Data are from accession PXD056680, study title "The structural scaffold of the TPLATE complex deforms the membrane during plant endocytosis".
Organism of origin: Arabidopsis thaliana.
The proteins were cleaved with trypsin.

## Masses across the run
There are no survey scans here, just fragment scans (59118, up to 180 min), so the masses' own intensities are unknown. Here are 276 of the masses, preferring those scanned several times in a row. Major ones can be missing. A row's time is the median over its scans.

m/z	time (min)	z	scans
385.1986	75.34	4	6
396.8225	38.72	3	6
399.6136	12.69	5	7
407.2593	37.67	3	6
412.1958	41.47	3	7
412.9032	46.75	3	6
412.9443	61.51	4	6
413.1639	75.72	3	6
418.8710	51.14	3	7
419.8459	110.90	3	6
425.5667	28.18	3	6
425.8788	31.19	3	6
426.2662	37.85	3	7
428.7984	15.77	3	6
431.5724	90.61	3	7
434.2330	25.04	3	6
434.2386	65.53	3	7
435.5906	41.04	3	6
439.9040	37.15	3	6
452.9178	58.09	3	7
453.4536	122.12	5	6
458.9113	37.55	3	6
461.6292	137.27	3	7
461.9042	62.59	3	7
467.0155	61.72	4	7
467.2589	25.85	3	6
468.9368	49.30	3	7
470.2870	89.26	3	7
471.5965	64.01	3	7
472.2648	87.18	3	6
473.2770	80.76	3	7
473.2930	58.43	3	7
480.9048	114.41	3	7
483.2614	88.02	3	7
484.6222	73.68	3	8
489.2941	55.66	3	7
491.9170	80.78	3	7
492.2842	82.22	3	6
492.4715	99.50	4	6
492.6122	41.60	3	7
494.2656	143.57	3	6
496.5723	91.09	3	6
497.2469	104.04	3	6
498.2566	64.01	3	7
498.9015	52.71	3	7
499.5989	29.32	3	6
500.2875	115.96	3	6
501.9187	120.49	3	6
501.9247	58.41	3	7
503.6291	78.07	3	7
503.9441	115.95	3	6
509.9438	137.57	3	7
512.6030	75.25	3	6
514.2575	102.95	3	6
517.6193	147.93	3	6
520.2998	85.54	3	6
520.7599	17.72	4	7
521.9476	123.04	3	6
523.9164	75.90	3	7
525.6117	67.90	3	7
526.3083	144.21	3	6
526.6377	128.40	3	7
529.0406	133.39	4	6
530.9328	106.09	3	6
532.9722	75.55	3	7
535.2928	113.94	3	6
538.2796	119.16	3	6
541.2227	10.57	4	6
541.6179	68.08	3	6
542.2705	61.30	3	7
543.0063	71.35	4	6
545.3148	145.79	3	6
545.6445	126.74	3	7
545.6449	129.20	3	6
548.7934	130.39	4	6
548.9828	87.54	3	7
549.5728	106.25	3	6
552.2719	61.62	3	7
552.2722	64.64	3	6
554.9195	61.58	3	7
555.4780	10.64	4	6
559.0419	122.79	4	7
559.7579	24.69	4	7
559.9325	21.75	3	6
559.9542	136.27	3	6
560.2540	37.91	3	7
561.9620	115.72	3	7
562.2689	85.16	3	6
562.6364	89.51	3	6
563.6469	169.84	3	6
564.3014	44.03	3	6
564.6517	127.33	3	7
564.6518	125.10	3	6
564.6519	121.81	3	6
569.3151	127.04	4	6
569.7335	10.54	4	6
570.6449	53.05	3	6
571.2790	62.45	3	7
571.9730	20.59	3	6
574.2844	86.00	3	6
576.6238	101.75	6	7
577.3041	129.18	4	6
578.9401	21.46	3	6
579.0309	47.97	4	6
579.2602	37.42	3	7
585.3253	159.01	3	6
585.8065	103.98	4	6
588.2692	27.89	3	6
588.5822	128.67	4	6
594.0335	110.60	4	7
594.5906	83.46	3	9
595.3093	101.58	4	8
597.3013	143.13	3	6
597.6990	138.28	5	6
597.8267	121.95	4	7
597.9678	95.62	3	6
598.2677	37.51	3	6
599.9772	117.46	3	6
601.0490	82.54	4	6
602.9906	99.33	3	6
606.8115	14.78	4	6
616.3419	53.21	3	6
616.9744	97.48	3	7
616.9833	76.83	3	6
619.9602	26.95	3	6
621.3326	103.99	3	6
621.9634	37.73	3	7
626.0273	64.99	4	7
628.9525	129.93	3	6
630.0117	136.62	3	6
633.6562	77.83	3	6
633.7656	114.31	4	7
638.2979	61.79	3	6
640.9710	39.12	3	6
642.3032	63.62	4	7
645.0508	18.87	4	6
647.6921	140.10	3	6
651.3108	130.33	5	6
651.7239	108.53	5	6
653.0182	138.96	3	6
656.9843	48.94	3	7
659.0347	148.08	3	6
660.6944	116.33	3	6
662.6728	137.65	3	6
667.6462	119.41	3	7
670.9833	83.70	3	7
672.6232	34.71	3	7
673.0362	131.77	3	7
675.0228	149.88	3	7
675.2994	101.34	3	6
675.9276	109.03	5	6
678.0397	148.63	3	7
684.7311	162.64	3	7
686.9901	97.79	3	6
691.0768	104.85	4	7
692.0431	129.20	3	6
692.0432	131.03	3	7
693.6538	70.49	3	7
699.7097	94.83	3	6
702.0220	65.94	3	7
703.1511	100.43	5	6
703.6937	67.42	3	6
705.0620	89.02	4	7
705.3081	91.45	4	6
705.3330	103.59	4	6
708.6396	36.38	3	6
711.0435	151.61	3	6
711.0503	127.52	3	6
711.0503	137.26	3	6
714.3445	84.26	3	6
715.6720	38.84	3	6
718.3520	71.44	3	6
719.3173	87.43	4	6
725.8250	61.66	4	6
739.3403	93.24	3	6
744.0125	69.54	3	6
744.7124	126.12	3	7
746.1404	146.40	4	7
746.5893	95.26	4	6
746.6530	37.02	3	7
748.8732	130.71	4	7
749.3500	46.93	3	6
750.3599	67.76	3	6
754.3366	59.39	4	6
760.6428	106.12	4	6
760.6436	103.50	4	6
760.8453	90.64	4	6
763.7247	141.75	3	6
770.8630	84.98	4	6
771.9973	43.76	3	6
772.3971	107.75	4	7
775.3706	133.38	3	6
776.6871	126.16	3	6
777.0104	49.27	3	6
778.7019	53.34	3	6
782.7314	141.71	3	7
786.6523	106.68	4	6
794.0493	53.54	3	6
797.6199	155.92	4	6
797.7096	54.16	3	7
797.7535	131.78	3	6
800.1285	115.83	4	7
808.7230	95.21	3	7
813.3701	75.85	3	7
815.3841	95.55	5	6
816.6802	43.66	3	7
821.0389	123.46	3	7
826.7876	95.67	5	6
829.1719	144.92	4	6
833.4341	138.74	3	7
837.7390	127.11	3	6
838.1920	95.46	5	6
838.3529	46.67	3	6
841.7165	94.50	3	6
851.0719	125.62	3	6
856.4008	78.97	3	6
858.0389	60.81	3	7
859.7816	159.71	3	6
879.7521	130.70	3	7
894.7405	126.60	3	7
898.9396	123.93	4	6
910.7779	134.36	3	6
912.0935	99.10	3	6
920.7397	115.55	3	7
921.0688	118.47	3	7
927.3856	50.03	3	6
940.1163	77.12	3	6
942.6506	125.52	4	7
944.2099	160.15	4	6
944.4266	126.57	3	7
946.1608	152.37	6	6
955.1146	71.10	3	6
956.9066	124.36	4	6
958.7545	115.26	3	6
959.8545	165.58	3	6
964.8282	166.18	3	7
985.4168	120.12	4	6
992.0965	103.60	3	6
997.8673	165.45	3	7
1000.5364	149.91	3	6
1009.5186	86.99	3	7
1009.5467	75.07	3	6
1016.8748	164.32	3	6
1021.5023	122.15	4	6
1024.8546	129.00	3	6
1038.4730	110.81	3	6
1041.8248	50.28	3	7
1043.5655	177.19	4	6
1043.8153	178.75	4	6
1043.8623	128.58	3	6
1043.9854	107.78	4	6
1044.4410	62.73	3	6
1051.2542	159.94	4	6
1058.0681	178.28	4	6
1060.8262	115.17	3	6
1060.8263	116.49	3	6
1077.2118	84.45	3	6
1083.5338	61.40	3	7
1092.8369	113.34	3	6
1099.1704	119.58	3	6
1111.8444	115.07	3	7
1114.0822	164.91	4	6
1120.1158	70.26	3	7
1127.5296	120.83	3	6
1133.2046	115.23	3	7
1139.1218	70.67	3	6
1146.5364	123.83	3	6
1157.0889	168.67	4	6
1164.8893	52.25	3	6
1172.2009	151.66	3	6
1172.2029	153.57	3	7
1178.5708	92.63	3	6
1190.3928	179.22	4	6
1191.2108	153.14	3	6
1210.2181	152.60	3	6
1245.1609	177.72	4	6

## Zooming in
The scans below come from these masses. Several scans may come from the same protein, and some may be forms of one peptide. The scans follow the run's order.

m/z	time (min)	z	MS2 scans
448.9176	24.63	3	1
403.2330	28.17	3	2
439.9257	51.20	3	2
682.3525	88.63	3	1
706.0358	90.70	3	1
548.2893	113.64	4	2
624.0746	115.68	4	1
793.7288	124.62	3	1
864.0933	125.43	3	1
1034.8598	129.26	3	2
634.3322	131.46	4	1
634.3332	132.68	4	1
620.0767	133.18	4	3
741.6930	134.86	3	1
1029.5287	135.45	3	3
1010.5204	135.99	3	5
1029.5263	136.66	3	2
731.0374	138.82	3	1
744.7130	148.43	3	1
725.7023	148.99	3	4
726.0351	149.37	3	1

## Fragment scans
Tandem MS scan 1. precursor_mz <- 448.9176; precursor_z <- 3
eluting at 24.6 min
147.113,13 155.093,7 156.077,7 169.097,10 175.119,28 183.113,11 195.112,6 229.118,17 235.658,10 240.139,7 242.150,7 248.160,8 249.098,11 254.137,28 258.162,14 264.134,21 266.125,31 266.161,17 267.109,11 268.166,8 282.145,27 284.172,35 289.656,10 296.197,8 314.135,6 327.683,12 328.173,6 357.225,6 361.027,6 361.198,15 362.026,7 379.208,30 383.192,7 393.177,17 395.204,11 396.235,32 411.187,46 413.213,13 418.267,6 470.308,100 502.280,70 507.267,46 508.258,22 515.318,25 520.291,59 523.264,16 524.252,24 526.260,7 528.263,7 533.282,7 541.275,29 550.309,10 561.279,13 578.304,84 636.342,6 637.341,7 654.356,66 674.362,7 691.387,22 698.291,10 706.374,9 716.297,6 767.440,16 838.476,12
Peak identities:
y1+ +K: 147.113
y2+ +H: 284.172
y3+ +E: 413.213
y4+ +Q: 541.275
y5+ +L: 654.356
y5++: 327.683
y6+ +L: 767.440
y7+ +A: 838.476
b2+ +HQ: 266.125
b3+ +L: 379.208
b4+ +Q: 507.267
b4++: 254.137
b5+ +A: 578.304
b5++: 289.656
b6+ +L: 691.387
y2-H2O+: 266.161
y3-H2O+: 395.204
y4-H2O+: 523.264
y5-H2O+: 636.342
b2-NH3+: 249.098
b3-H2O+: 361.198
b5-NH3+: 561.279
b6-NH3+: 674.362
a5+: 550.309
int(QL): 242.150
int(EH): 267.109
Rank 1: HQLQALLQEHK
Confidence in the match: 0.99
Runners-up: none close
Source protein: Transducin/WD40 repeat-like superfamily protein (AN1_LOCUS15418, A0A654FHP1)

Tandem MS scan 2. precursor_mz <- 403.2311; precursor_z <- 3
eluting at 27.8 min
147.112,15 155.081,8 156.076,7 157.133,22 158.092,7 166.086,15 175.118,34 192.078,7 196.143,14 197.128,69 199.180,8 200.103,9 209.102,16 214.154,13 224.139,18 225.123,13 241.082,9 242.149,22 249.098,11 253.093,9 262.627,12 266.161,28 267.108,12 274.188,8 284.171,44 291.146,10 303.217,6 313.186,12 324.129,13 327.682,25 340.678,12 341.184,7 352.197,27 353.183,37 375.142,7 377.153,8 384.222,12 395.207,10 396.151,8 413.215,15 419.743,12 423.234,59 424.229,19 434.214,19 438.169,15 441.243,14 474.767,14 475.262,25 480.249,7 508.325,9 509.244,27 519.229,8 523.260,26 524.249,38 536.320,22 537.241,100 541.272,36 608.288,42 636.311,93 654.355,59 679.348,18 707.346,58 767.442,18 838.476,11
Against scan 1, this peptide measures about 137.06 Da lighter. The peaks in common include that scan's y1+, y2+, y3+, y4+, y5+, y5++, y6+ and y7+. Shifted by that mass: scan 1's b3+ to 242.149 (b2+ here), b5+ to 441.243 (b4+ here).
Peak identities:
y1+ +K: 147.112
y2+ +H: 284.171
y3+ +E: 413.215
y4+ +Q: 541.272
y5+ +L: 654.355
y5++: 327.682
y6+ +L: 767.442
y6++: 384.222
y7+ +A: 838.476
y7++: 419.743
b2+ +QL: 242.149
b4+ +QA: 441.243
y2-H2O+: 266.161
y3-H2O+: 395.207
y4-H2O+: 523.260
y4-NH3+: 524.249
y4-NH3++: 262.627
y8-H2O++: 474.767
y8-NH3++: 475.262
b2-H2O+: 224.139
b2-NH3+: 225.123
b3-H2O+: 352.197
b3-NH3+: 353.183
b4-H2O+: 423.234
b5-H2O+: 536.320
a2+: 214.154
int(QA): 200.103
int(EH-H2O): 249.098
int(EH): 267.108
int(LQA): 313.186
Rank 1: QLQALLQEHK
Confidence in the match: 0.99
Runners-up: none close
Source protein: Transducin/WD40 repeat-like superfamily protein (AN1_LOCUS15418, A0A654FHP1)

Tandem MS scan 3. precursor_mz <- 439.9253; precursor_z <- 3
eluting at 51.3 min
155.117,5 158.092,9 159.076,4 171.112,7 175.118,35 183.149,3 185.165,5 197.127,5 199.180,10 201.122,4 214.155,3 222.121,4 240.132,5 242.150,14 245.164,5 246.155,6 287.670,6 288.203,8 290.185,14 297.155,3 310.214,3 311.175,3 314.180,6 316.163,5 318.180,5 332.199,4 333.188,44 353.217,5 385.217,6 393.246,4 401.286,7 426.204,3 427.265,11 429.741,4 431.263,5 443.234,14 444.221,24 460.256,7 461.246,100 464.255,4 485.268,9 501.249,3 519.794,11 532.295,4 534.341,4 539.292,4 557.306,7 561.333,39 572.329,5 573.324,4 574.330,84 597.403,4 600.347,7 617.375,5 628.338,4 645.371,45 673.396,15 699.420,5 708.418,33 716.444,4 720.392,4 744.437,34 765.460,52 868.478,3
Peak identities:
y1+ +R: 175.118
y2+ +A: 246.155
y3+ +S: 333.188
y4+ +Q: 461.246
y6+ +VL: 673.396
b2+ +(cam)-KQ: 314.180
b3+ +L: 427.265
b4+ +F: 574.330
b4++: 287.670
b5+ +A: 645.371
b6+ +V: 744.437
b10++: 572.329
y1-NH3+: 158.092
y3-NH3+: 316.163
y4-H2O+: 443.234
y4-NH3+: 444.221
y4-H2O++: 222.121
b2-NH3+: 297.155
b4-NH3+: 557.306
b5-NH3+: 628.338
a5+: 617.375
a6+: 716.444
int(SA): 159.076
int(AV): 171.112
int(QL-CO): 214.155
int(QL): 242.150
int(FAV): 318.180
int(LFAV): 431.263
int(QLFA): 460.256
Rank 1: (cam)-KQLFAVLQSAR
Confidence in the match: 0.65
Runners-up: K(cam)QLFAVLQSAR, probability 0.05
Source protein: Transducin/WD40 repeat-like superfamily protein (AN1_LOCUS15418, A0A654FHP1), if the peptide is right

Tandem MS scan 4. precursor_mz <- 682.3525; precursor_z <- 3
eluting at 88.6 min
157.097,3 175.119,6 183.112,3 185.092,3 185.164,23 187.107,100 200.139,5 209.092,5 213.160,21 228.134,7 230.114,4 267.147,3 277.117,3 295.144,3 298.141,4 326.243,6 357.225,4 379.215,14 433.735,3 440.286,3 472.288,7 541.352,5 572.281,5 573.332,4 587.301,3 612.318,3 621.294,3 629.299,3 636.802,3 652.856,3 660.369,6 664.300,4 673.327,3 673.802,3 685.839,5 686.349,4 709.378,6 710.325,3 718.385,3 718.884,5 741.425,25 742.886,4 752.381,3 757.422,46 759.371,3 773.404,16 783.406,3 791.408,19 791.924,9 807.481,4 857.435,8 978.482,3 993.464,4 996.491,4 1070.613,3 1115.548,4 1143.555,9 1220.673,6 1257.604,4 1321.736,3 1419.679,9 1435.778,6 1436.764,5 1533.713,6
Peak identities:
y2+ +PA: 187.107
b2+ +VI: 213.160
b3+ +I: 326.243
b4+ +N: 440.286
b7+ +PNR: 807.481
b11+: 1220.673
b13++ +TN: 718.385
b14++ +F: 791.924
y3-H2O+: 298.141
b12-NH3++: 652.856
b13-H2O++: 709.378
b14-NH3++: 783.406
a2+: 185.164
b13++ iso1: 718.884
Rank 1: VIINPNRPSTQTNFFEPA
Confidence in the match: 0.99
Runners-up: none close
Source protein: Transducin/WD40 repeat-like superfamily protein (AN1_LOCUS15418, A0A654FHP1)

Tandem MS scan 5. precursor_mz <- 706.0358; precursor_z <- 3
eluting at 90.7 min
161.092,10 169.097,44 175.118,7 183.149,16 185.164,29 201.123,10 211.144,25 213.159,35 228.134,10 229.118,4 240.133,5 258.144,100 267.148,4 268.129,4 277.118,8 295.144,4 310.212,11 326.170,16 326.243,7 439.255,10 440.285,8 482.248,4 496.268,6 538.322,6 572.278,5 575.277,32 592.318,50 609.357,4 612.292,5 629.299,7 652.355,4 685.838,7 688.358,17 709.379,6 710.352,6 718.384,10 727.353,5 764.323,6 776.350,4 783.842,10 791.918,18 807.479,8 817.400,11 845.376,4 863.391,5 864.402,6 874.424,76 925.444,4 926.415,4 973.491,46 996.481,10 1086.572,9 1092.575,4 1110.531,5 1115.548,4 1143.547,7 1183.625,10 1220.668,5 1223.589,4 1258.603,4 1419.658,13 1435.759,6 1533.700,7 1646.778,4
Against scan 4, the neutral mass is about 71.05 Da heavier. The peaks in common include scan 4's b2+, b3+, b4+, b7+, b11+, b13++ and b14++.
Peak identities:
y2+ +AA: 161.092
y3+ +P: 258.144
b2+ +VI: 213.159
b3+ +I: 326.243
b4+ +N: 440.285
b7+ +PNR: 807.479
b11+: 1220.668
b13+ +TN: 1435.759
b13++: 718.384
b14++ +F: 791.918
y3-H2O+: 240.133
b12-H2O++: 652.355
b13-H2O++: 709.379
a2+: 185.164
int(NPNR): 482.248
Rank 1: VIINPNRPSTQTNFFEPAA
Confidence in the match: 0.99
Runners-up: none close
Source protein: Transducin/WD40 repeat-like superfamily protein (AN1_LOCUS15418, A0A654FHP1)

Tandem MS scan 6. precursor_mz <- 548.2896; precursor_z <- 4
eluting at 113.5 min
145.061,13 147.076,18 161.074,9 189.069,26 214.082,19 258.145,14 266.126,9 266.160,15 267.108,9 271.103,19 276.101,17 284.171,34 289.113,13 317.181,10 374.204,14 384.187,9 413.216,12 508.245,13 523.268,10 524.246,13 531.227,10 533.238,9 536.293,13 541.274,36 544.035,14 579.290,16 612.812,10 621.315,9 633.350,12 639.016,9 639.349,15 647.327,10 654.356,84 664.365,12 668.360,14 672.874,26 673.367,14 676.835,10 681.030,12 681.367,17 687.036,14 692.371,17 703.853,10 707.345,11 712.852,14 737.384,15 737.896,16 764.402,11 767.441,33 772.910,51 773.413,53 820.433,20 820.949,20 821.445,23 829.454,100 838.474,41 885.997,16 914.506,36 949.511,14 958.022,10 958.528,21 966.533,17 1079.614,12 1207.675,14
Relative to scan 1, the neutral mass is about 845.40 Da heavier. Shared peaks include that scan's y2+, y3+, y4+, y5+, y6+ and y7+. Shifted by that mass, divided by the ion's charge: scan 1's b4++ to 676.835 (b13++ here).
Peak identities:
y2+ +HK: 284.171
y3+ +E: 413.216
y4+ +Q: 541.274
y5+ +L: 654.356
y6+ +L: 767.441
y7+ +A: 838.474
y8+ +Q: 966.533
y9+ +L: 1079.614
y10+ +Q: 1207.675
y11++ +H: 672.874
y12++ +E: 737.384
y13++ +A: 772.910
y14++ +L: 829.454
y15++ +I: 885.997
y16++ +G: 914.506
y17++ +S: 958.022
y17+++: 639.016
y19+++ +GS: 687.036
b2+ +MG: 189.069
b3+ +S: 276.101
b6+ +SGI: 533.238
b12++: 612.812
b13++ +Q: 676.835
y2-H2O+: 266.160
y4-H2O+: 523.268
y4-NH3+: 524.246
y7-NH3+: 821.445
y8-NH3+: 949.511
y11-NH3++: 664.365
y13-NH3++: 764.402
y14-NH3++: 820.949
a2+: 161.074
prec-NH3++++: 544.035
int(GS): 145.061
int(SGI): 258.145
int(HQ): 266.126
int(EH): 267.108
int(GSSG): 289.113
y17+++ iso1: 639.349
y13++ iso1: 773.413
y17++ iso1: 958.528
Rank 1: MGSSGILAEHQLQALLQEHK
Confidence in the match: 0.99
Runners-up: none close
Source protein: Transducin/WD40 repeat-like superfamily protein (AN1_LOCUS15418, A0A654FHP1)

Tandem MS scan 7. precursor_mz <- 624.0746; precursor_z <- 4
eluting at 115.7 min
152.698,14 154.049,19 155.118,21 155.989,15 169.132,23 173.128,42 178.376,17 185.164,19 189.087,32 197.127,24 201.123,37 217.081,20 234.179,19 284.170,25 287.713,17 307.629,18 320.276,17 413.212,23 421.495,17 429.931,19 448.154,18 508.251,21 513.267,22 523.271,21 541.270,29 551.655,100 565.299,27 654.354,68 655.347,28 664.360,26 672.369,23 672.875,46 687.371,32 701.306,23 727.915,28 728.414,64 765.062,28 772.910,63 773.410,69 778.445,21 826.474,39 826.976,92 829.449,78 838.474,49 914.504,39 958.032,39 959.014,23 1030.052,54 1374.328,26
Against scan 6, the neutral mass is about 303.14 Da heavier. The peaks in common include scan 6's y3+, y4+, y5+, y7+, y11++, y13++, y14++ and y16++.
Peak identities:
y2+ +HK: 284.170
y3+ +E: 413.212
y4+ +Q: 541.270
y5+ +L: 654.354
y7+ +AL: 838.474
y11++: 672.875
y13++ +AE: 772.910
y14++ +L: 829.449
y16++ +GI: 914.504
y19++ +GSS: 1030.052
y21+++ +SM(ox): 765.062
b2+ +LS: 201.123
y11-NH3++: 664.360
a2+: 173.128
int(EHQL): 508.251
y13++ iso1: 773.410
Rank 1: LSSM(ox)GSSGILAEHQLQALLQEHK
Confidence in the match: 0.99
Runners-up: none close
Source protein: Transducin/WD40 repeat-like superfamily protein (AN1_LOCUS15418, A0A654FHP1)

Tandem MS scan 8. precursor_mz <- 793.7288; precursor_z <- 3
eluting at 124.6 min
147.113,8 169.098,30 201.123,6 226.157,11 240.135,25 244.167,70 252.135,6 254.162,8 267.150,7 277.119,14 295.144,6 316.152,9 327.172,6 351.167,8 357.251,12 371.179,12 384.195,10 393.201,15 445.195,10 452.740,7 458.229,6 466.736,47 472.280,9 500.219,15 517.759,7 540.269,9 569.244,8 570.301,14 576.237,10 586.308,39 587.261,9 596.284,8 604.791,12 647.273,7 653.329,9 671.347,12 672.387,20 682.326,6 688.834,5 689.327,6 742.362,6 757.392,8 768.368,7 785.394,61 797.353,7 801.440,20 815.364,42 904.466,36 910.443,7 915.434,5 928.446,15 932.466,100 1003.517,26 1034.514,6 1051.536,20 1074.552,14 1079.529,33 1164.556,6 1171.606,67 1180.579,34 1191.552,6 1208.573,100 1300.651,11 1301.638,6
Peak identities:
y1+ +K: 147.113
y2+ +P: 244.167
y3+ +I: 357.251
y4+ +D: 472.280
y7+ +ESI: 801.440
y9+ +AM: 1003.517
y10+ +A: 1074.552
y11+ +P: 1171.606
y11++: 586.308
y12+ +E: 1300.651
b2+ +RP: 254.162
b5+ +STQ: 570.301
b6+ +T: 671.347
b7+ +N: 785.394
b7++: 393.201
b8+ +F: 932.466
b8++: 466.736
b9+ +F: 1079.529
b9++: 540.269
b10+ +E: 1208.573
b10++: 604.791
b12++ +PA: 688.834
y2-H2O+: 226.157
y8-NH3++: 458.229
b6-H2O++: 327.172
b7-NH3+: 768.368
b7-H2O++: 384.195
b8-NH3+: 915.434
b10-NH3+: 1191.552
b10-NH3++: 596.284
a8+: 904.466
a9+: 1051.536
a10+: 1180.579
int(PA): 169.098
int(SI): 201.123
int(PAA): 240.135
int(FF-CO): 267.150
int(FE): 277.119
int(FF): 295.144
int(SID): 316.152
int(PAAM): 371.179
int(ESID): 445.195
int(PAAME): 500.219
Rank 1: RPSTQTNFFEPAAMESIDIPK
Confidence in the match: 0.95
Runners-up: none close
Source protein: Transducin/WD40 repeat-like superfamily protein (AN1_LOCUS15418, A0A654FHP1)

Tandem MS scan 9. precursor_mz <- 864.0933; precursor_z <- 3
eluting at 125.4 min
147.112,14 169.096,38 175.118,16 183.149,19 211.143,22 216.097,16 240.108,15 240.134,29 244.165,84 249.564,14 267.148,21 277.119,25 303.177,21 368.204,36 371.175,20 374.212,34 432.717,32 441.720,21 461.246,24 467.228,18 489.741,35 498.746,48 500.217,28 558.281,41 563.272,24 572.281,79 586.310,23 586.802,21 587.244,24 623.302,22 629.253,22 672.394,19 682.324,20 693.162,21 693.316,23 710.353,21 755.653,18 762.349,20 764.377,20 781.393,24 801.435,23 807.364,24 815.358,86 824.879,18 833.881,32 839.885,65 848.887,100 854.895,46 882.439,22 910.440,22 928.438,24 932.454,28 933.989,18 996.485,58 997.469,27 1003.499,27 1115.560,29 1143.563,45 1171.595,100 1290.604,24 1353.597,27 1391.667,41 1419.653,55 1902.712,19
Compared with scan 8, this peptide measures about 211.09 Da heavier. Shared peaks include scan 8's y1+, y2+, y7+, y9+, y11+ and y11++. Shifted by that mass, divided by the ion's charge: that scan's b5+ to 781.393 (b7+ here), b6+ to 882.439 (b8+ here), b7+ to 996.485 (b9+ here), b7++ to 498.746 (b9++ here), b8+ to 1143.563 (b10+ here).
Peak identities:
y1+ +K: 147.112
y2+ +P: 244.165
y6+: 672.394
y7+ +E: 801.435
y9+ +AM: 1003.499
y11+ +PA: 1171.595
y11++: 586.310
b3+ +PNR: 368.204
b7+: 781.393
b8+ +T: 882.439
b8++: 441.720
b9+ +N: 996.485
b9++: 498.746
b10+ +F: 1143.563
b10++: 572.281
b11+ +F: 1290.604
b12+ +E: 1419.653
b7-NH3+: 764.377
b8-H2O++: 432.717
b9-H2O++: 489.741
b10-H2O++: 563.272
a10+: 1115.560
a12+: 1391.667
int(PA): 169.096
int(IP-CO): 183.149
int(IP): 211.143
int(TN): 216.097
int(PAA): 240.134
int(FE): 277.119
int(PAAM): 371.175
int(PAAME): 500.217
int(PAAMES): 587.244
Rank 1: PNRPSTQTNFFEPAAMESIDIPK
Confidence in the match: 0.99
Runners-up: none close
Source protein: Transducin/WD40 repeat-like superfamily protein (AN1_LOCUS15418, A0A654FHP1)

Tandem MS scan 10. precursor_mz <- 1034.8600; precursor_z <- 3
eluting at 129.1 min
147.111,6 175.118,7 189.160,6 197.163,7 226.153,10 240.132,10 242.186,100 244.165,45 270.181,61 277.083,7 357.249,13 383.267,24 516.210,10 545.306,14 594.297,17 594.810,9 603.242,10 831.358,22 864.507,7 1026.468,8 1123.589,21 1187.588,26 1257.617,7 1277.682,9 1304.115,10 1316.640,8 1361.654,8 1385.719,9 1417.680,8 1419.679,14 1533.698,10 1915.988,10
Peak identities:
y1+ +K: 147.111
y2+ +P: 244.165
y3+ +I: 357.249
y11+: 1187.588
y11++: 594.297
y12+ +E: 1316.640
b2+ +(cam)-VI: 270.181
b3+ +I: 383.267
b7+: 864.507
b11+: 1277.682
b16+: 1915.988
y2-H2O+: 226.153
y11-CH4SO+: 1123.589
a2+: 242.186
int(PAA): 240.132
int(M(ox)E): 277.083
int(PAAM(ox)E): 516.210
int(PAAM(ox)ES): 603.242
Rank 1: (cam)-VIINPNRPSTQTNFFEPAAM(ox)ESIDIPK
Confidence in the match: 0.40
Runners-up: none close
Source protein: Transducin/WD40 repeat-like superfamily protein (AN1_LOCUS15418, A0A654FHP1), if the peptide is right

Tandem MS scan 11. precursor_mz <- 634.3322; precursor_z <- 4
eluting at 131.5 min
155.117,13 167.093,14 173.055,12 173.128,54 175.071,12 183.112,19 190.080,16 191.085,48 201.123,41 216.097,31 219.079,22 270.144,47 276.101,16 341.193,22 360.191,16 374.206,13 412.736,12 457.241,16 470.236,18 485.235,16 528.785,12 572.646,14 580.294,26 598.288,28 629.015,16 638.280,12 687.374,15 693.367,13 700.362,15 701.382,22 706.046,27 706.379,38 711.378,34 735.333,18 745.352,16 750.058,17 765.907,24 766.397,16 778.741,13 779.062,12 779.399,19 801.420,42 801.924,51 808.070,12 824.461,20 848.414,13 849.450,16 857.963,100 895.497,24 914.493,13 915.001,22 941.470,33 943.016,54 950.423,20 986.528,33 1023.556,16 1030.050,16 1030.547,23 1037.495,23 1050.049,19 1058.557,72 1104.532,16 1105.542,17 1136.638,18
Peak identities:
y2+ +H(cam)K: 341.193
y3+ +E: 470.236
y4+ +Q: 598.288
y5+ +L: 711.378
y6+ +L: 824.461
y6++: 412.736
y7+ +A: 895.497
y8+ +Q: 1023.556
y9+ +L: 1136.638
y11++ +HQ: 701.382
y12++ +E: 765.907
y13++ +A: 801.420
y14++ +L: 857.963
y16++ +GI: 943.016
y16+++: 629.015
y17++ +S: 986.528
y18++ +S: 1030.050
y19++ +G: 1058.557
y19+++: 706.046
y21+++ +SM: 778.741
b2+ +LS: 201.123
y5-H2O+: 693.367
y14-NH3++: 849.450
y19-NH3++: 1050.049
b2-H2O+: 183.112
b3-H2O+: 270.144
a2+: 173.128
int(SS): 175.071
int(SM-CO): 191.085
int(SM): 219.079
int(SMG): 276.101
y19+++ iso1: 706.379
y13++ iso1: 801.924
y18++ iso1: 1030.547
Rank 1: LSSMGSSGILAEHQLQALLQEH(cam)K
Confidence in the match: 0.75
Runners-up: none close
Source protein: Transducin/WD40 repeat-like superfamily protein (AN1_LOCUS15418, A0A654FHP1), if the peptide is right

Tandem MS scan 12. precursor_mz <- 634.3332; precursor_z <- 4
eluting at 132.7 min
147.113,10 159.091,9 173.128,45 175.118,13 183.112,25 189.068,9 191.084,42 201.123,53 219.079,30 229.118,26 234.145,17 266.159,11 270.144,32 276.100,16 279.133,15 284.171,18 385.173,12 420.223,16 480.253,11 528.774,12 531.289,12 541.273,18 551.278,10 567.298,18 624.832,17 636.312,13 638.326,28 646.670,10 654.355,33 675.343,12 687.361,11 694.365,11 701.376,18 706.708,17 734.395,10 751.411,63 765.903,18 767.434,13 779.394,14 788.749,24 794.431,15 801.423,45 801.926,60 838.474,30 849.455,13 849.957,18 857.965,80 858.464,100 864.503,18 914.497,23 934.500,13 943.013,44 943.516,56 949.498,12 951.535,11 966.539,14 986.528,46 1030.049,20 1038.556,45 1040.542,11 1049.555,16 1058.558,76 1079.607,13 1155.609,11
Against scan 7, the neutral mass is about 41.03 Da heavier. The peaks in common include scan 7's b2+, y2+, y4+, y5+ and y7+.
Peak identities:
y1+ +K: 147.113
y2+ +H: 284.171
y4+ +QE: 541.273
y5+ +L: 654.355
y6+ +L: 767.434
y7+ +A: 838.474
y8+ +Q: 966.539
y9+ +L: 1079.607
y11++ +H(cam)Q: 701.376
y12++ +E: 765.903
y13++ +A: 801.423
y14++ +L: 857.965
y15++ +I: 914.497
y16++ +G: 943.013
y17++ +S: 986.528
y18++ +S: 1030.049
y19++ +G: 1058.558
b2+ +LS: 201.123
y2-H2O+: 266.159
y8-NH3+: 949.498
y14-NH3++: 849.455
y16-NH3++: 934.500
y19-H2O++: 1049.555
b2-H2O+: 183.112
b3-H2O+: 270.144
a2+: 173.128
int(MG): 189.068
int(SM-CO): 191.084
int(SM): 219.079
int(SMG): 276.100
y13++ iso1: 801.926
y14-NH3++ iso1: 849.957
y14++ iso1: 858.464
y16++ iso1: 943.516
Rank 1: LSSMGSSGILAEH(cam)QLQALLQEHK
Confidence in the match: 0.70
Runners-up: none close
Source protein: Transducin/WD40 repeat-like superfamily protein (AN1_LOCUS15418, A0A654FHP1), if the peptide is right

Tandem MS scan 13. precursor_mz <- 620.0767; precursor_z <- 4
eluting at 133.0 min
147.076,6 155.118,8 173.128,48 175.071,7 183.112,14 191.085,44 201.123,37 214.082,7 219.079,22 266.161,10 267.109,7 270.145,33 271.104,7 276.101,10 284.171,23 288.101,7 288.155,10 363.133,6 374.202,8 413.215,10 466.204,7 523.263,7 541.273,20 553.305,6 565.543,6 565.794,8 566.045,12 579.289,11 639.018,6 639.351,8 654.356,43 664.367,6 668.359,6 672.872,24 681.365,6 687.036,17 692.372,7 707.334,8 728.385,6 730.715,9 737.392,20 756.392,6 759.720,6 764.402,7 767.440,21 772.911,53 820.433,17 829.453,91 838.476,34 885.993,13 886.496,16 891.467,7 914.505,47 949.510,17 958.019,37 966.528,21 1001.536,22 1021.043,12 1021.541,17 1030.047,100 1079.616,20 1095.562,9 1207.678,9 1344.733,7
Relative to scan 7, the neutral mass is about 15.99 Da lighter. Shared peaks include scan 7's y4+, y5+, y7+, y11++, y13++, y14++, y16++ and y19++. Shifted by that mass, divided by the ion's charge: scan 7's y21+++ to 759.720.
Peak identities:
y2+ +HK: 284.171
y3+ +E: 413.215
y4+ +Q: 541.273
y5+ +L: 654.356
y6+ +L: 767.440
y7+ +A: 838.476
y8+ +Q: 966.528
y9+ +L: 1079.616
y10+ +Q: 1207.678
y11+ +H: 1344.733
y11++: 672.872
y12++ +E: 737.392
y13++ +A: 772.911
y14++ +L: 829.453
y14+++: 553.305
y15++ +I: 885.993
y16++ +G: 914.505
y17++ +S: 958.019
y17+++: 639.018
y18++ +S: 1001.536
y19++ +G: 1030.047
y19+++: 687.036
y20++ +M: 1095.562
y20+++: 730.715
y21+++ +S: 759.720
b2+ +LS: 201.123
b3+ +S: 288.155
y2-H2O+: 266.161
y4-H2O+: 523.263
y8-NH3+: 949.510
y12-H2O++: 728.385
y13-NH3++: 764.402
y19-H2O++: 1021.043
y19-NH3++: 1021.541
b2-H2O+: 183.112
b3-H2O+: 270.145
a2+: 173.128
int(SS-CO): 147.076
int(SS): 175.071
int(SM-CO): 191.085
int(SM): 219.079
int(EH): 267.109
int(SMG): 276.101
int(SSMG): 363.133
int(AEHQ): 466.204
y17+++ iso1: 639.351
y15++ iso1: 886.496
Rank 1: LSSMGSSGILAEHQLQALLQEHK
Confidence in the match: 0.99
Runners-up: none close
Source protein: Transducin/WD40 repeat-like superfamily protein (AN1_LOCUS15418, A0A654FHP1)

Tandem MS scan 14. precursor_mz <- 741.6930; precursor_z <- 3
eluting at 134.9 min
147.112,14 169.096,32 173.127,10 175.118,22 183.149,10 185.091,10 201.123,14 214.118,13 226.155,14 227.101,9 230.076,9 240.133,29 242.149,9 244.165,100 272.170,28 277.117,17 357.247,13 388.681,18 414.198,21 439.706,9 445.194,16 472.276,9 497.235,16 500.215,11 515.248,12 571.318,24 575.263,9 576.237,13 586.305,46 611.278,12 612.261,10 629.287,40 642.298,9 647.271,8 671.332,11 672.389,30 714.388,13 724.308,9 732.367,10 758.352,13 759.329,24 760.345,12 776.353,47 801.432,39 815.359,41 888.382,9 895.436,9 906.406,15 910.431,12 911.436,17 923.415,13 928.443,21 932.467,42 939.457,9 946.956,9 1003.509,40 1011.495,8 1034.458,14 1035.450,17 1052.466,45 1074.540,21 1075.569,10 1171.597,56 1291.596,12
Compared with scan 8, this peptide measures about 156.11 Da lighter. The peaks in common include scan 8's y2+, y3+, y4+, y7+, y9+, y10+, y11+ and y11++. Shifted by that mass: that scan's b5+ to 414.198 (b4+ here), b6+ to 515.248 (b5+ here), b7+ to 629.287 (b6+ here), b8+ to 776.353 (b7+ here), b9+ to 923.415 (b8+ here).
Peak identities:
y1+ +K: 147.112
y2+ +P: 244.165
y3+ +I: 357.247
y4+ +D: 472.276
y6+ +SI: 672.389
y7+ +E: 801.432
y8+ +M: 932.467
y9+ +A: 1003.509
y10+ +A: 1074.540
y11+ +P: 1171.597
y11++: 586.305
b2+ +PS: 185.091
b4+ +TQ: 414.198
b5+ +T: 515.248
b6+ +N: 629.287
b7+ +F: 776.353
b8+ +F: 923.415
b9+ +E: 1052.466
b12+ +PAA: 1291.596
y2-H2O+: 226.155
b5-H2O+: 497.235
b6-H2O+: 611.278
b6-NH3+: 612.261
b7-H2O+: 758.352
b7-NH3+: 759.329
b8-NH3+: 906.406
b9-H2O+: 1034.458
b9-NH3+: 1035.450
int(PA): 169.096
int(SI-CO): 173.127
int(SI): 201.123
int(EP): 227.101
int(PAA): 240.133
int(FE): 277.117
int(ESID): 445.194
int(PAAME): 500.215
Rank 1: PSTQTNFFEPAAMESIDIPK
Confidence in the match: 0.99
Runners-up: none close
Source protein: Transducin/WD40 repeat-like superfamily protein (AN1_LOCUS15418, A0A654FHP1)

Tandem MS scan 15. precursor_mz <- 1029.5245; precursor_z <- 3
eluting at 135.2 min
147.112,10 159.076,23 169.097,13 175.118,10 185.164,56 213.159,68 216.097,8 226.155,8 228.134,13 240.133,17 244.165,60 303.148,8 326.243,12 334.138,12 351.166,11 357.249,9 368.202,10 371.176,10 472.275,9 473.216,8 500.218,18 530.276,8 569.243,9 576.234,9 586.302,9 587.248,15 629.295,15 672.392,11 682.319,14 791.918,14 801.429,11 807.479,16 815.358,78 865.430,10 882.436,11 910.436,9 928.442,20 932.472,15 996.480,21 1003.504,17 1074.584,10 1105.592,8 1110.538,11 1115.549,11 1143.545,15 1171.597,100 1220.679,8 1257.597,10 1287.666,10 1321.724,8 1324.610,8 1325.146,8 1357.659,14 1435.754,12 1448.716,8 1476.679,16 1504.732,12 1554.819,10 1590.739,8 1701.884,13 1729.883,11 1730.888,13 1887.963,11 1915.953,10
Relative to scan 9, the neutral mass is about 496.29 Da heavier. Shared peaks include scan 9's y1+, y2+, y6+, y7+, y9+, y11+ and y11++. Moved by the same mass: scan 9's b12+ to 1915.953 (b16+ here).
Peak identities:
y1+ +K: 147.112
y2+ +P: 244.165
y3+ +I: 357.249
y4+ +D: 472.275
y6+ +SI: 672.392
y7+ +E: 801.429
y8+ +M: 932.472
y9+ +A: 1003.504
y11+ +PA: 1171.597
y11++: 586.302
y12+ +E(cam): 1357.659
y13+ +F: 1504.732
b2+ +VI: 213.159
b3+ +I: 326.243
b7+: 807.479
b11+: 1220.679
b12+ +T: 1321.724
b13+ +N: 1435.754
b14++ +F: 791.918
b15+ +F: 1729.883
b16+ +E(cam): 1915.953
y2-H2O+: 226.155
a2+: 185.164
a16+: 1887.963
int(PA): 169.097
int(TN): 216.097
int(IN): 228.134
int(PAA): 240.133
int(FE(cam)): 334.138
int(PNR): 368.202
int(PAAM): 371.176
int(PAAME): 500.218
int(PAAMES): 587.248
b15+ iso1: 1730.888
Rank 1: VIINPNRPSTQTNFFE(cam)PAAMESIDIPK
Confidence in the match: 0.90
Runners-up: none close
Source protein: Transducin/WD40 repeat-like superfamily protein (AN1_LOCUS15418, A0A654FHP1)

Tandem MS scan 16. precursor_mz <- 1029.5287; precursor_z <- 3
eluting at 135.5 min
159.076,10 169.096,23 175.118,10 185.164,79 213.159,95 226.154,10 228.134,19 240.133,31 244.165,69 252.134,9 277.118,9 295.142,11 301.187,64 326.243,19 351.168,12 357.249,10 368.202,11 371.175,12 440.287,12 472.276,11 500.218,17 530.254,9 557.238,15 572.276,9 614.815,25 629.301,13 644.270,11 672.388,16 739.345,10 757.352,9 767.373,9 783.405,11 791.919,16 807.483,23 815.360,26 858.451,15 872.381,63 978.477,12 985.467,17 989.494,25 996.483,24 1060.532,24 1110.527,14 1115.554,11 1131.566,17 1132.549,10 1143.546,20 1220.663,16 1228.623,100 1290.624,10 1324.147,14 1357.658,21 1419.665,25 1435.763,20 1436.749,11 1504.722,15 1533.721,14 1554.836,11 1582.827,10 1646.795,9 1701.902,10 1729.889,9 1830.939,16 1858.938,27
The same precursor as scan 15 and at about the same time. A modification may sit on another residue here, which would move the fragments between the two sites. The peaks in common include that scan's b14++, b15+, y2+, y3+, y4+, y6+, y12+ and y13+.
Peak identities:
y2+ +PK: 244.165
y3+ +I: 357.249
y4+ +D: 472.276
y6+ +SI: 672.388
y7+ +E(cam): 858.451
y8+ +M: 989.494
y9+ +A: 1060.532
y10+ +A: 1131.566
y11+ +P: 1228.623
y11++: 614.815
y12+ +E: 1357.658
y13+ +F: 1504.722
y23++: 1324.147
b2+ +VI: 213.159
b3+ +I: 326.243
b4+ +N: 440.287
b7+ +PNR: 807.483
b11+: 1220.663
b13+ +TN: 1435.763
b14+ +F: 1582.827
b14++: 791.919
b15+ +F: 1729.889
b16+ +E: 1858.938
y2-H2O+: 226.154
b14-NH3++: 783.405
a2+: 185.164
a14+: 1554.836
a15+: 1701.902
a16+: 1830.939
int(PA): 169.096
int(IN): 228.134
int(PAA): 240.133
int(FE): 277.118
int(FF): 295.142
int(PNR): 368.202
int(PAAM): 371.175
int(PAAME(cam)): 557.238
int(PAAME(cam)S): 644.270
Rank 1: VIINPNRPSTQTNFFEPAAME(cam)SIDIPK
Confidence in the match: 0.90
Runners-up: none close
Source protein: Transducin/WD40 repeat-like superfamily protein (AN1_LOCUS15418, A0A654FHP1)

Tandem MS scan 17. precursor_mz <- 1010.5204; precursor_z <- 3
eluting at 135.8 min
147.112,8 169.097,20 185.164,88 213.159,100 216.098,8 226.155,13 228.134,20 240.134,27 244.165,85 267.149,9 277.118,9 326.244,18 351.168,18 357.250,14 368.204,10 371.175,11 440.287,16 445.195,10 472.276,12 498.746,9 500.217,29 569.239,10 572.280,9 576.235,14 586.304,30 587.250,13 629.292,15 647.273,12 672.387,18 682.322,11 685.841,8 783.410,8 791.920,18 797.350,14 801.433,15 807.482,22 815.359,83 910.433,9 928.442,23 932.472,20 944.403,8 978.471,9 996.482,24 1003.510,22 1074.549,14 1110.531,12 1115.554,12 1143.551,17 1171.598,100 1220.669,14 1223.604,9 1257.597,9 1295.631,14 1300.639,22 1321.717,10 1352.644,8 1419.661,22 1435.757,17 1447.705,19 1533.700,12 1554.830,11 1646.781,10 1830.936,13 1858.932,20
Compared with scan 15, the neutral mass is about 57.01 Da lighter. The peaks in common include that scan's y3+, y4+, y6+, y7+, y8+, y9+, y11+ and y11++. Moved by the same mass: scan 15's b16+ to 1858.932, y12+ to 1300.639, y13+ to 1447.705.
Peak identities:
y1+ +K: 147.112
y2+ +P: 244.165
y3+ +I: 357.250
y4+ +D: 472.276
y6+ +SI: 672.387
y7+ +E: 801.433
y8+ +M: 932.472
y9+ +A: 1003.510
y10+ +A: 1074.549
y11+ +P: 1171.598
y11++: 586.304
y12+ +E: 1300.639
y13+ +F: 1447.705
y23++: 1295.631
y24++ +N: 1352.644
b2+ +VI: 213.159
b3+ +I: 326.244
b4+ +N: 440.287
b7+ +PNR: 807.482
b11+: 1220.669
b12+ +T: 1321.717
b13+ +N: 1435.757
b14++ +F: 791.920
b16+ +FE: 1858.932
y2-H2O+: 226.155
a2+: 185.164
a16+: 1830.936
int(PA): 169.097
int(TN): 216.098
int(IN): 228.134
int(PAA): 240.134
int(FE): 277.118
int(PNR): 368.204
int(PAAM): 371.175
int(ESID): 445.195
int(PAAME): 500.217
int(PAAMES): 587.250
int(PSTQTN): 629.292
Rank 1: VIINPNRPSTQTNFFEPAAMESIDIPK
Confidence in the match: 0.99
Runners-up: none close
Source protein: Transducin/WD40 repeat-like superfamily protein (AN1_LOCUS15418, A0A654FHP1)

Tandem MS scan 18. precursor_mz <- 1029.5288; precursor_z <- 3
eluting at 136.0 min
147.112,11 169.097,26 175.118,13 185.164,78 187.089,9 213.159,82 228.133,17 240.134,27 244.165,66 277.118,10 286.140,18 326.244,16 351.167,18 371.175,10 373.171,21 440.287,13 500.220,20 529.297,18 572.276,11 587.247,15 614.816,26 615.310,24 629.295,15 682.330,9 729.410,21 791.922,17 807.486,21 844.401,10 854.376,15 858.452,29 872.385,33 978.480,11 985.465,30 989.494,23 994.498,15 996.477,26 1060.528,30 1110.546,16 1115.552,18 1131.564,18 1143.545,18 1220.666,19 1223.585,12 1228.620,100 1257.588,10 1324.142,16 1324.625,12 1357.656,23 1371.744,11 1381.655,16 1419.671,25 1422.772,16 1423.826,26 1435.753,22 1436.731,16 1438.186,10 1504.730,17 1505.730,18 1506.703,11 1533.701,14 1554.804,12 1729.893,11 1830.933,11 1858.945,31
The same precursor as scan 16. A modification may sit on another residue here, which would move the fragments between the two sites. Recurring here: scan 16's y8+, y9+, y10+, y11+, y11++, y12+, y13+ and y23++.
Peak identities:
y1+ +K: 147.112
y2+ +P: 244.165
y4+ +D(cam)I: 529.297
y6+ +SI: 729.410
y7+ +E: 858.452
y8+ +M: 989.494
y9+ +A: 1060.528
y10+ +A: 1131.564
y11+ +P: 1228.620
y11++: 614.816
y12+ +E: 1357.656
y13+ +F: 1504.730
y23++: 1324.142
b2+ +VI: 213.159
b3+ +I: 326.244
b4+ +N: 440.287
b7+ +PNR: 807.486
b11+: 1220.666
b13+ +TN: 1435.753
b14++ +F: 791.922
b15+ +F: 1729.893
b16+ +E: 1858.945
a2+: 185.164
a16+: 1830.933
int(PA): 169.097
int(IN): 228.133
int(PAA): 240.134
int(FE): 277.118
int(ID(cam)): 286.140
int(PAAM): 371.175
int(SID(cam)): 373.171
int(PAAMES): 587.247
y13+ iso1: 1505.730
Rank 1: VIINPNRPSTQTNFFEPAAMESID(cam)IPK
Confidence in the match: 0.75
Runners-up: none close
Source protein: Transducin/WD40 repeat-like superfamily protein (AN1_LOCUS15418, A0A654FHP1), if the peptide is right

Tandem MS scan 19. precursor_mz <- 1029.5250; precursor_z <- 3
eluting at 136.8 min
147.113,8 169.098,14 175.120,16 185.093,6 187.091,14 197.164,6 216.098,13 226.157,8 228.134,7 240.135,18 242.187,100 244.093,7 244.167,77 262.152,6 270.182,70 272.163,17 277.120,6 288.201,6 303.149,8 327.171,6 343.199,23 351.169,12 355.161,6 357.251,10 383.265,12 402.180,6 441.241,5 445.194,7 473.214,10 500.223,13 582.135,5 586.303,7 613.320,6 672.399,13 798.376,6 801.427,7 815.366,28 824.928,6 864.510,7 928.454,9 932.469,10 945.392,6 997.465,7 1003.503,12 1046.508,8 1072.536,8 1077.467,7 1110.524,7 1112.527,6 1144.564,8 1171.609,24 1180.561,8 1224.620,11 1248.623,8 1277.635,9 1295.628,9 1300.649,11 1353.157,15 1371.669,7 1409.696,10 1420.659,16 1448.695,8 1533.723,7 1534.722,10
Same precursor as scan 15, but 2 min later. A modification may sit on another residue here, which would move the fragments between the two sites. Recurring here: scan 15's y2+, y3+, y6+, y7+, y8+, y9+, y11+ and y11++.
Peak identities:
y1+ +K: 147.113
y2+ +P: 244.167
y3+ +I: 357.251
y6+ +SID: 672.399
y7+ +E: 801.427
y8+ +M: 932.469
y9+ +A: 1003.503
y11+ +PA: 1171.609
y11++: 586.303
y12+ +E: 1300.649
y23++: 1295.628
b2+ +(cam)-VI: 270.182
b3+ +I: 383.265
b7+: 864.510
y2-H2O+: 226.157
a2+: 242.187
int(PA): 169.098
int(PS): 185.093
int(TN): 216.098
int(IN): 228.134
int(PAA): 240.135
int(FE): 277.120
int(ESID): 445.194
int(PAAME): 500.223
Rank 1: (cam)-VIINPNRPSTQTNFFEPAAMESIDIPK
Confidence in the match: 0.70
Runners-up: none close
Source protein: Transducin/WD40 repeat-like superfamily protein (AN1_LOCUS15418, A0A654FHP1), if the peptide is right

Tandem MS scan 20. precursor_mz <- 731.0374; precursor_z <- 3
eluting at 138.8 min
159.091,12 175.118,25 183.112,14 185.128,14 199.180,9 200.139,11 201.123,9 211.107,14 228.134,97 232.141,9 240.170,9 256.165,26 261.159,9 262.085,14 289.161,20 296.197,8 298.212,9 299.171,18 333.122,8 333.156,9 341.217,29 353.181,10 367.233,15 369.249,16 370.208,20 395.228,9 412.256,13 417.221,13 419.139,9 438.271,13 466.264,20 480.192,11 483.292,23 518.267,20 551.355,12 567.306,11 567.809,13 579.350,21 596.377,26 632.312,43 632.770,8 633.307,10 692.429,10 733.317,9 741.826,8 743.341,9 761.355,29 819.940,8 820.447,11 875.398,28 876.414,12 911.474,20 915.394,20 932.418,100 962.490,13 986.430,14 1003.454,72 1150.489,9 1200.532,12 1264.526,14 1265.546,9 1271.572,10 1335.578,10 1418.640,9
Peak identities:
y1+ +R: 175.118
y2+ +N: 289.161
y3+ +Q: 417.221
y4+ +T: 518.267
y5+ +N: 632.312
y6+ +E: 761.355
y7+ +N: 875.398
y8+ +G: 932.418
y9+ +A: 1003.454
y10+ +M(ox): 1150.489
y11+ +N: 1264.526
y11++: 632.770
y12+ +A: 1335.578
y13++ +F: 741.826
b2+ +LN: 228.134
b3+ +L: 341.217
b4+ +A: 412.256
b5+ +A: 483.292
b6+ +L: 596.377
y6-H2O+: 743.341
y8-NH3+: 915.394
y9-NH3+: 986.430
y11-CH4SO+: 1200.532
y12-CH4SO+: 1271.572
y13-CH4SO+: 1418.640
y13-NH3++: 733.317
b2-NH3+: 211.107
b4-NH3+: 395.228
b5-NH3+: 466.264
b6-NH3+: 579.350
b7-NH3+: 692.429
a2+: 200.139
int(LA): 185.128
int(LAA): 256.165
int(IF): 261.159
int(NM(ox)): 262.085
int(ALI): 298.212
int(NLA): 299.171
int(ANM(ox)): 333.122
int(FAN): 333.156
int(LAAL): 369.249
int(NLAA): 370.208
int(FANM(ox)): 480.192
Rank 1: LNLAALIFANM(ox)AGNENTQNR
Confidence in the match: 0.99
Runners-up: none close
Source protein: Transducin/WD40 repeat-like superfamily protein (AN1_LOCUS15418, A0A654FHP1)

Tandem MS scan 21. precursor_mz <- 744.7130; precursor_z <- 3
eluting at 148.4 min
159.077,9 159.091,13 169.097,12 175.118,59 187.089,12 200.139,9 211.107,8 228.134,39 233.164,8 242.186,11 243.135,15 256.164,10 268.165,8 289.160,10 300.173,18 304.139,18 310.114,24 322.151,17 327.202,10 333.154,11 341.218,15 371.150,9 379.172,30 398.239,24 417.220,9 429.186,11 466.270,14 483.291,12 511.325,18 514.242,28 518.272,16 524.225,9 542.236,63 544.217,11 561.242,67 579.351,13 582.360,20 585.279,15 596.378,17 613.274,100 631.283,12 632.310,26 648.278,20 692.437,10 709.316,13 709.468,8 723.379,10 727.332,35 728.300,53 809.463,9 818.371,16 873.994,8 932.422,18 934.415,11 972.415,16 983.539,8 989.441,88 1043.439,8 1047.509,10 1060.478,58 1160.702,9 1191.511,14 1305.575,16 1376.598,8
Against scan 20, this peptide measures about 41.03 Da heavier. Recurring here: scan 20's b3+, b5+, b6+, y1+, y2+, y3+, y4+ and y5+. Shifted by that mass: that scan's y10+ to 1191.511, y11+ to 1305.575, y12+ to 1376.598.
Peak identities:
y1+ +R: 175.118
y2+ +N: 289.160
y3+ +Q: 417.220
y4+ +T: 518.272
y5+ +N: 632.310
y6+ +E(cam): 818.371
y7+ +N: 932.422
y8+ +G: 989.441
y9+ +A: 1060.478
y10+ +M: 1191.511
y11+ +N: 1305.575
y12+ +A: 1376.598
b2+ +LN: 228.134
b3+ +L: 341.218
b5+ +AA: 483.291
b6+ +L: 596.378
b7+ +I: 709.468
y8-NH3+: 972.415
y9-NH3+: 1043.439
b2-NH3+: 211.107
b5-NH3+: 466.270
b6-NH3+: 579.351
b7-NH3+: 692.437
a2+: 200.139
int(LAA): 256.164
int(FAN): 333.154
Rank 1: LNLAALIFANMAGNE(cam)NTQNR
Confidence in the match: 0.90
Runners-up: none close
Source protein: Transducin/WD40 repeat-like superfamily protein (AN1_LOCUS15418, A0A654FHP1)

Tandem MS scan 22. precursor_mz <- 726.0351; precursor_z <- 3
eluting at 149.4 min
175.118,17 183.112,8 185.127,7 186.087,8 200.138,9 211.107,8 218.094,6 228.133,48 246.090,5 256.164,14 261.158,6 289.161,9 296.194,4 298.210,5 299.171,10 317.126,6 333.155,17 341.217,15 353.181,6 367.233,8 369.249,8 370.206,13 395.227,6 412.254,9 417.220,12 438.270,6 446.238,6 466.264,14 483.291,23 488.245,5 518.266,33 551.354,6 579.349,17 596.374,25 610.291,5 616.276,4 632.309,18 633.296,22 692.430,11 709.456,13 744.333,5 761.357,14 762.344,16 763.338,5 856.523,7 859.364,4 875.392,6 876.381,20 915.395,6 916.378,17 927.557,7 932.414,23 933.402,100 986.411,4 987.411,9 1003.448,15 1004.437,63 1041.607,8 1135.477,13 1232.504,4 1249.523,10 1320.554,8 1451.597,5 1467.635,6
Relative to scan 21, this peptide measures about 56.03 Da lighter. The peaks in common include that scan's b3+, b5+, b6+, b7+, y1+, y2+, y3+ and y4+. Moved by the same mass: that scan's y6+ to 762.344, y7+ to 876.381, y8+ to 933.402, y9+ to 1004.437, y10+ to 1135.477.
Peak identities:
y1+ +R: 175.118
y2+ +N: 289.161
y3+ +Q: 417.220
y4+ +T: 518.266
y5+ +N(deam): 633.296
y6+ +E: 762.344
y7+ +N: 876.381
y8+ +G: 933.402
y9+ +A: 1004.437
y10+ +M: 1135.477
y11+ +N: 1249.523
y12+ +A: 1320.554
y13+ +F: 1467.635
b2+ +LN: 228.133
b3+ +L: 341.217
b4+ +A: 412.254
b5+ +A: 483.291
b6+ +L: 596.374
b7+ +I: 709.456
b8+ +F: 856.523
b9+ +A: 927.557
b10+ +N: 1041.607
y5-NH3+: 616.276
y6-H2O+: 744.333
y8-H2O+: 915.395
y8-NH3+: 916.378
y9-NH3+: 987.411
y11-NH3+: 1232.504
b2-NH3+: 211.107
b4-NH3+: 395.227
b5-NH3+: 466.264
b6-NH3+: 579.349
b7-NH3+: 692.430
a2+: 200.138
int(LA): 185.127
int(AN): 186.087
int(NM-CO): 218.094
int(NM): 246.090
int(LAA): 256.164
int(IF): 261.158
int(ALI): 298.210
int(NLA): 299.171
int(ANM): 317.126
int(FAN): 333.155
int(LAAL): 369.249
int(NLAA): 370.206
int(IFAN): 446.238
Rank 1: LNLAALIFANMAGNEN(deam)TQNR
Confidence in the match: 0.55
Runners-up: LNLAALIFANMAGN(deam)ENTQNR, probability 0.40
Source protein: Transducin/WD40 repeat-like superfamily protein (AN1_LOCUS15418, A0A654FHP1)

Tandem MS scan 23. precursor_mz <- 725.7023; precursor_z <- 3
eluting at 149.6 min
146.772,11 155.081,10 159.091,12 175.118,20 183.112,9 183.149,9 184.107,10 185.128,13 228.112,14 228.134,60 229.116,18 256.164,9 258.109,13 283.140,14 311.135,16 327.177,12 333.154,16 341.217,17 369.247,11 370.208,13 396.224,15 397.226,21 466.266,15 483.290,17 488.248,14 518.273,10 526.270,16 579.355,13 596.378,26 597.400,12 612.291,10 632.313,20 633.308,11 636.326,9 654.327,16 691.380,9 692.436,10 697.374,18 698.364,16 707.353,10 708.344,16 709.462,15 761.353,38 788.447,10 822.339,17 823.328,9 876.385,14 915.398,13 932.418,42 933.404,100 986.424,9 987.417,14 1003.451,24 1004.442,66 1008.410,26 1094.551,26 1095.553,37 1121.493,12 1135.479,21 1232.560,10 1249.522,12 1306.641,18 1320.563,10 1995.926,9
Relative to scan 21, this peptide measures about 57.03 Da lighter. The peaks in common include scan 21's b2+, b3+, b5+, b6+, b7+, y1+, y4+ and y5+. Shifted by that mass: scan 21's y6+ to 761.353, y8+ to 932.418, y9+ to 1003.451.
Peak identities:
y1+ +R: 175.118
y4+ +TQN: 518.273
y5+ +N: 632.313
y6+ +E: 761.353
y8+ +GN: 932.418
y9+ +A: 1003.451
b2+ +LN: 228.134
b3+ +L: 341.217
b5+ +AA: 483.290
b6+ +L: 596.378
b7+ +I: 709.462
y8-NH3+: 915.398
y9-NH3+: 986.424
b5-NH3+: 466.266
b6-NH3+: 579.355
b7-NH3+: 692.436
int(LAA): 256.164
int(FAN): 333.154
int(LAAL): 369.247
int(NLAA): 370.208
Rank 1: LNLAALIFANMAGNENTQNR
Confidence in the match: 0.99
Runners-up: none close
Source protein: Transducin/WD40 repeat-like superfamily protein (AN1_LOCUS15418, A0A654FHP1)

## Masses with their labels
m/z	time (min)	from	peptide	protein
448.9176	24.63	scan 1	HQLQALLQEHK	Transducin/WD40 repeat-like superfamily protein (A0A654FHP1)
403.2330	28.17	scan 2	QLQALLQEHK	Transducin/WD40 repeat-like superfamily protein (A0A654FHP1)
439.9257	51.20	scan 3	(cam)-KQLFAVLQSAR (uncertain)	Transducin/WD40 repeat-like superfamily protein (A0A654FHP1), if the peptide is right
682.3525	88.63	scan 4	VIINPNRPSTQTNFFEPA	Transducin/WD40 repeat-like superfamily protein (A0A654FHP1)
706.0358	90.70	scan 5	VIINPNRPSTQTNFFEPAA	Transducin/WD40 repeat-like superfamily protein (A0A654FHP1)
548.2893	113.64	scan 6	MGSSGILAEHQLQALLQEHK	Transducin/WD40 repeat-like superfamily protein (A0A654FHP1)
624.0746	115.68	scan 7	LSSM(ox)GSSGILAEHQLQALLQEHK	Transducin/WD40 repeat-like superfamily protein (A0A654FHP1)
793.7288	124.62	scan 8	RPSTQTNFFEPAAMESIDIPK	Transducin/WD40 repeat-like superfamily protein (A0A654FHP1)
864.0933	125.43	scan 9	PNRPSTQTNFFEPAAMESIDIPK	Transducin/WD40 repeat-like superfamily protein (A0A654FHP1)
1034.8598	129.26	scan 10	(cam)-VIINPNRPSTQTNFFEPAAM(ox)ESIDIPK (only a guess)	Transducin/WD40 repeat-like superfamily protein (A0A654FHP1), if the peptide is right
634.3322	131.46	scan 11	LSSMGSSGILAEHQLQALLQEH(cam)K (uncertain)	Transducin/WD40 repeat-like superfamily protein (A0A654FHP1), if the peptide is right
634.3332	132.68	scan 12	LSSMGSSGILAEH(cam)QLQALLQEHK (uncertain)	Transducin/WD40 repeat-like superfamily protein (A0A654FHP1), if the peptide is right
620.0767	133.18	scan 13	LSSMGSSGILAEHQLQALLQEHK	Transducin/WD40 repeat-like superfamily protein (A0A654FHP1)
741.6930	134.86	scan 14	PSTQTNFFEPAAMESIDIPK	Transducin/WD40 repeat-like superfamily protein (A0A654FHP1)
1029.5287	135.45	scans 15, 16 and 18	VIINPNRPSTQTNFFE(cam)PAAMESIDIPK	Transducin/WD40 repeat-like superfamily protein (A0A654FHP1)
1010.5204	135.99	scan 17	VIINPNRPSTQTNFFEPAAMESIDIPK	Transducin/WD40 repeat-like superfamily protein (A0A654FHP1)
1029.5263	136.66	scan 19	(cam)-VIINPNRPSTQTNFFEPAAMESIDIPK (uncertain)	Transducin/WD40 repeat-like superfamily protein (A0A654FHP1), if the peptide is right
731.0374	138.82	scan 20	LNLAALIFANM(ox)AGNENTQNR	Transducin/WD40 repeat-like superfamily protein (A0A654FHP1)
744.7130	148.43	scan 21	LNLAALIFANMAGNE(cam)NTQNR	Transducin/WD40 repeat-like superfamily protein (A0A654FHP1)
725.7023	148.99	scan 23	LNLAALIFANMAGNENTQNR	Transducin/WD40 repeat-like superfamily protein (A0A654FHP1)
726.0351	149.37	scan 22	LNLAALIFANMAGNEN(deam)TQNR (site uncertain)	Transducin/WD40 repeat-like superfamily protein (A0A654FHP1)

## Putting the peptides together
- Scans 1, 2, 4, 5, 6, 7, 8, 9, 13, 14, 15, 16, 17, 20, 21, 22 and 23: 11 peptides of Transducin/WD40 repeat-like superfamily protein (AN1_LOCUS15418, A0A654FHP1). These scans cover residues 277-303, 328-347 and 377-399 of its 1584 residues. Scans 3, 10, 11, 12, 18 and 19 may belong here too.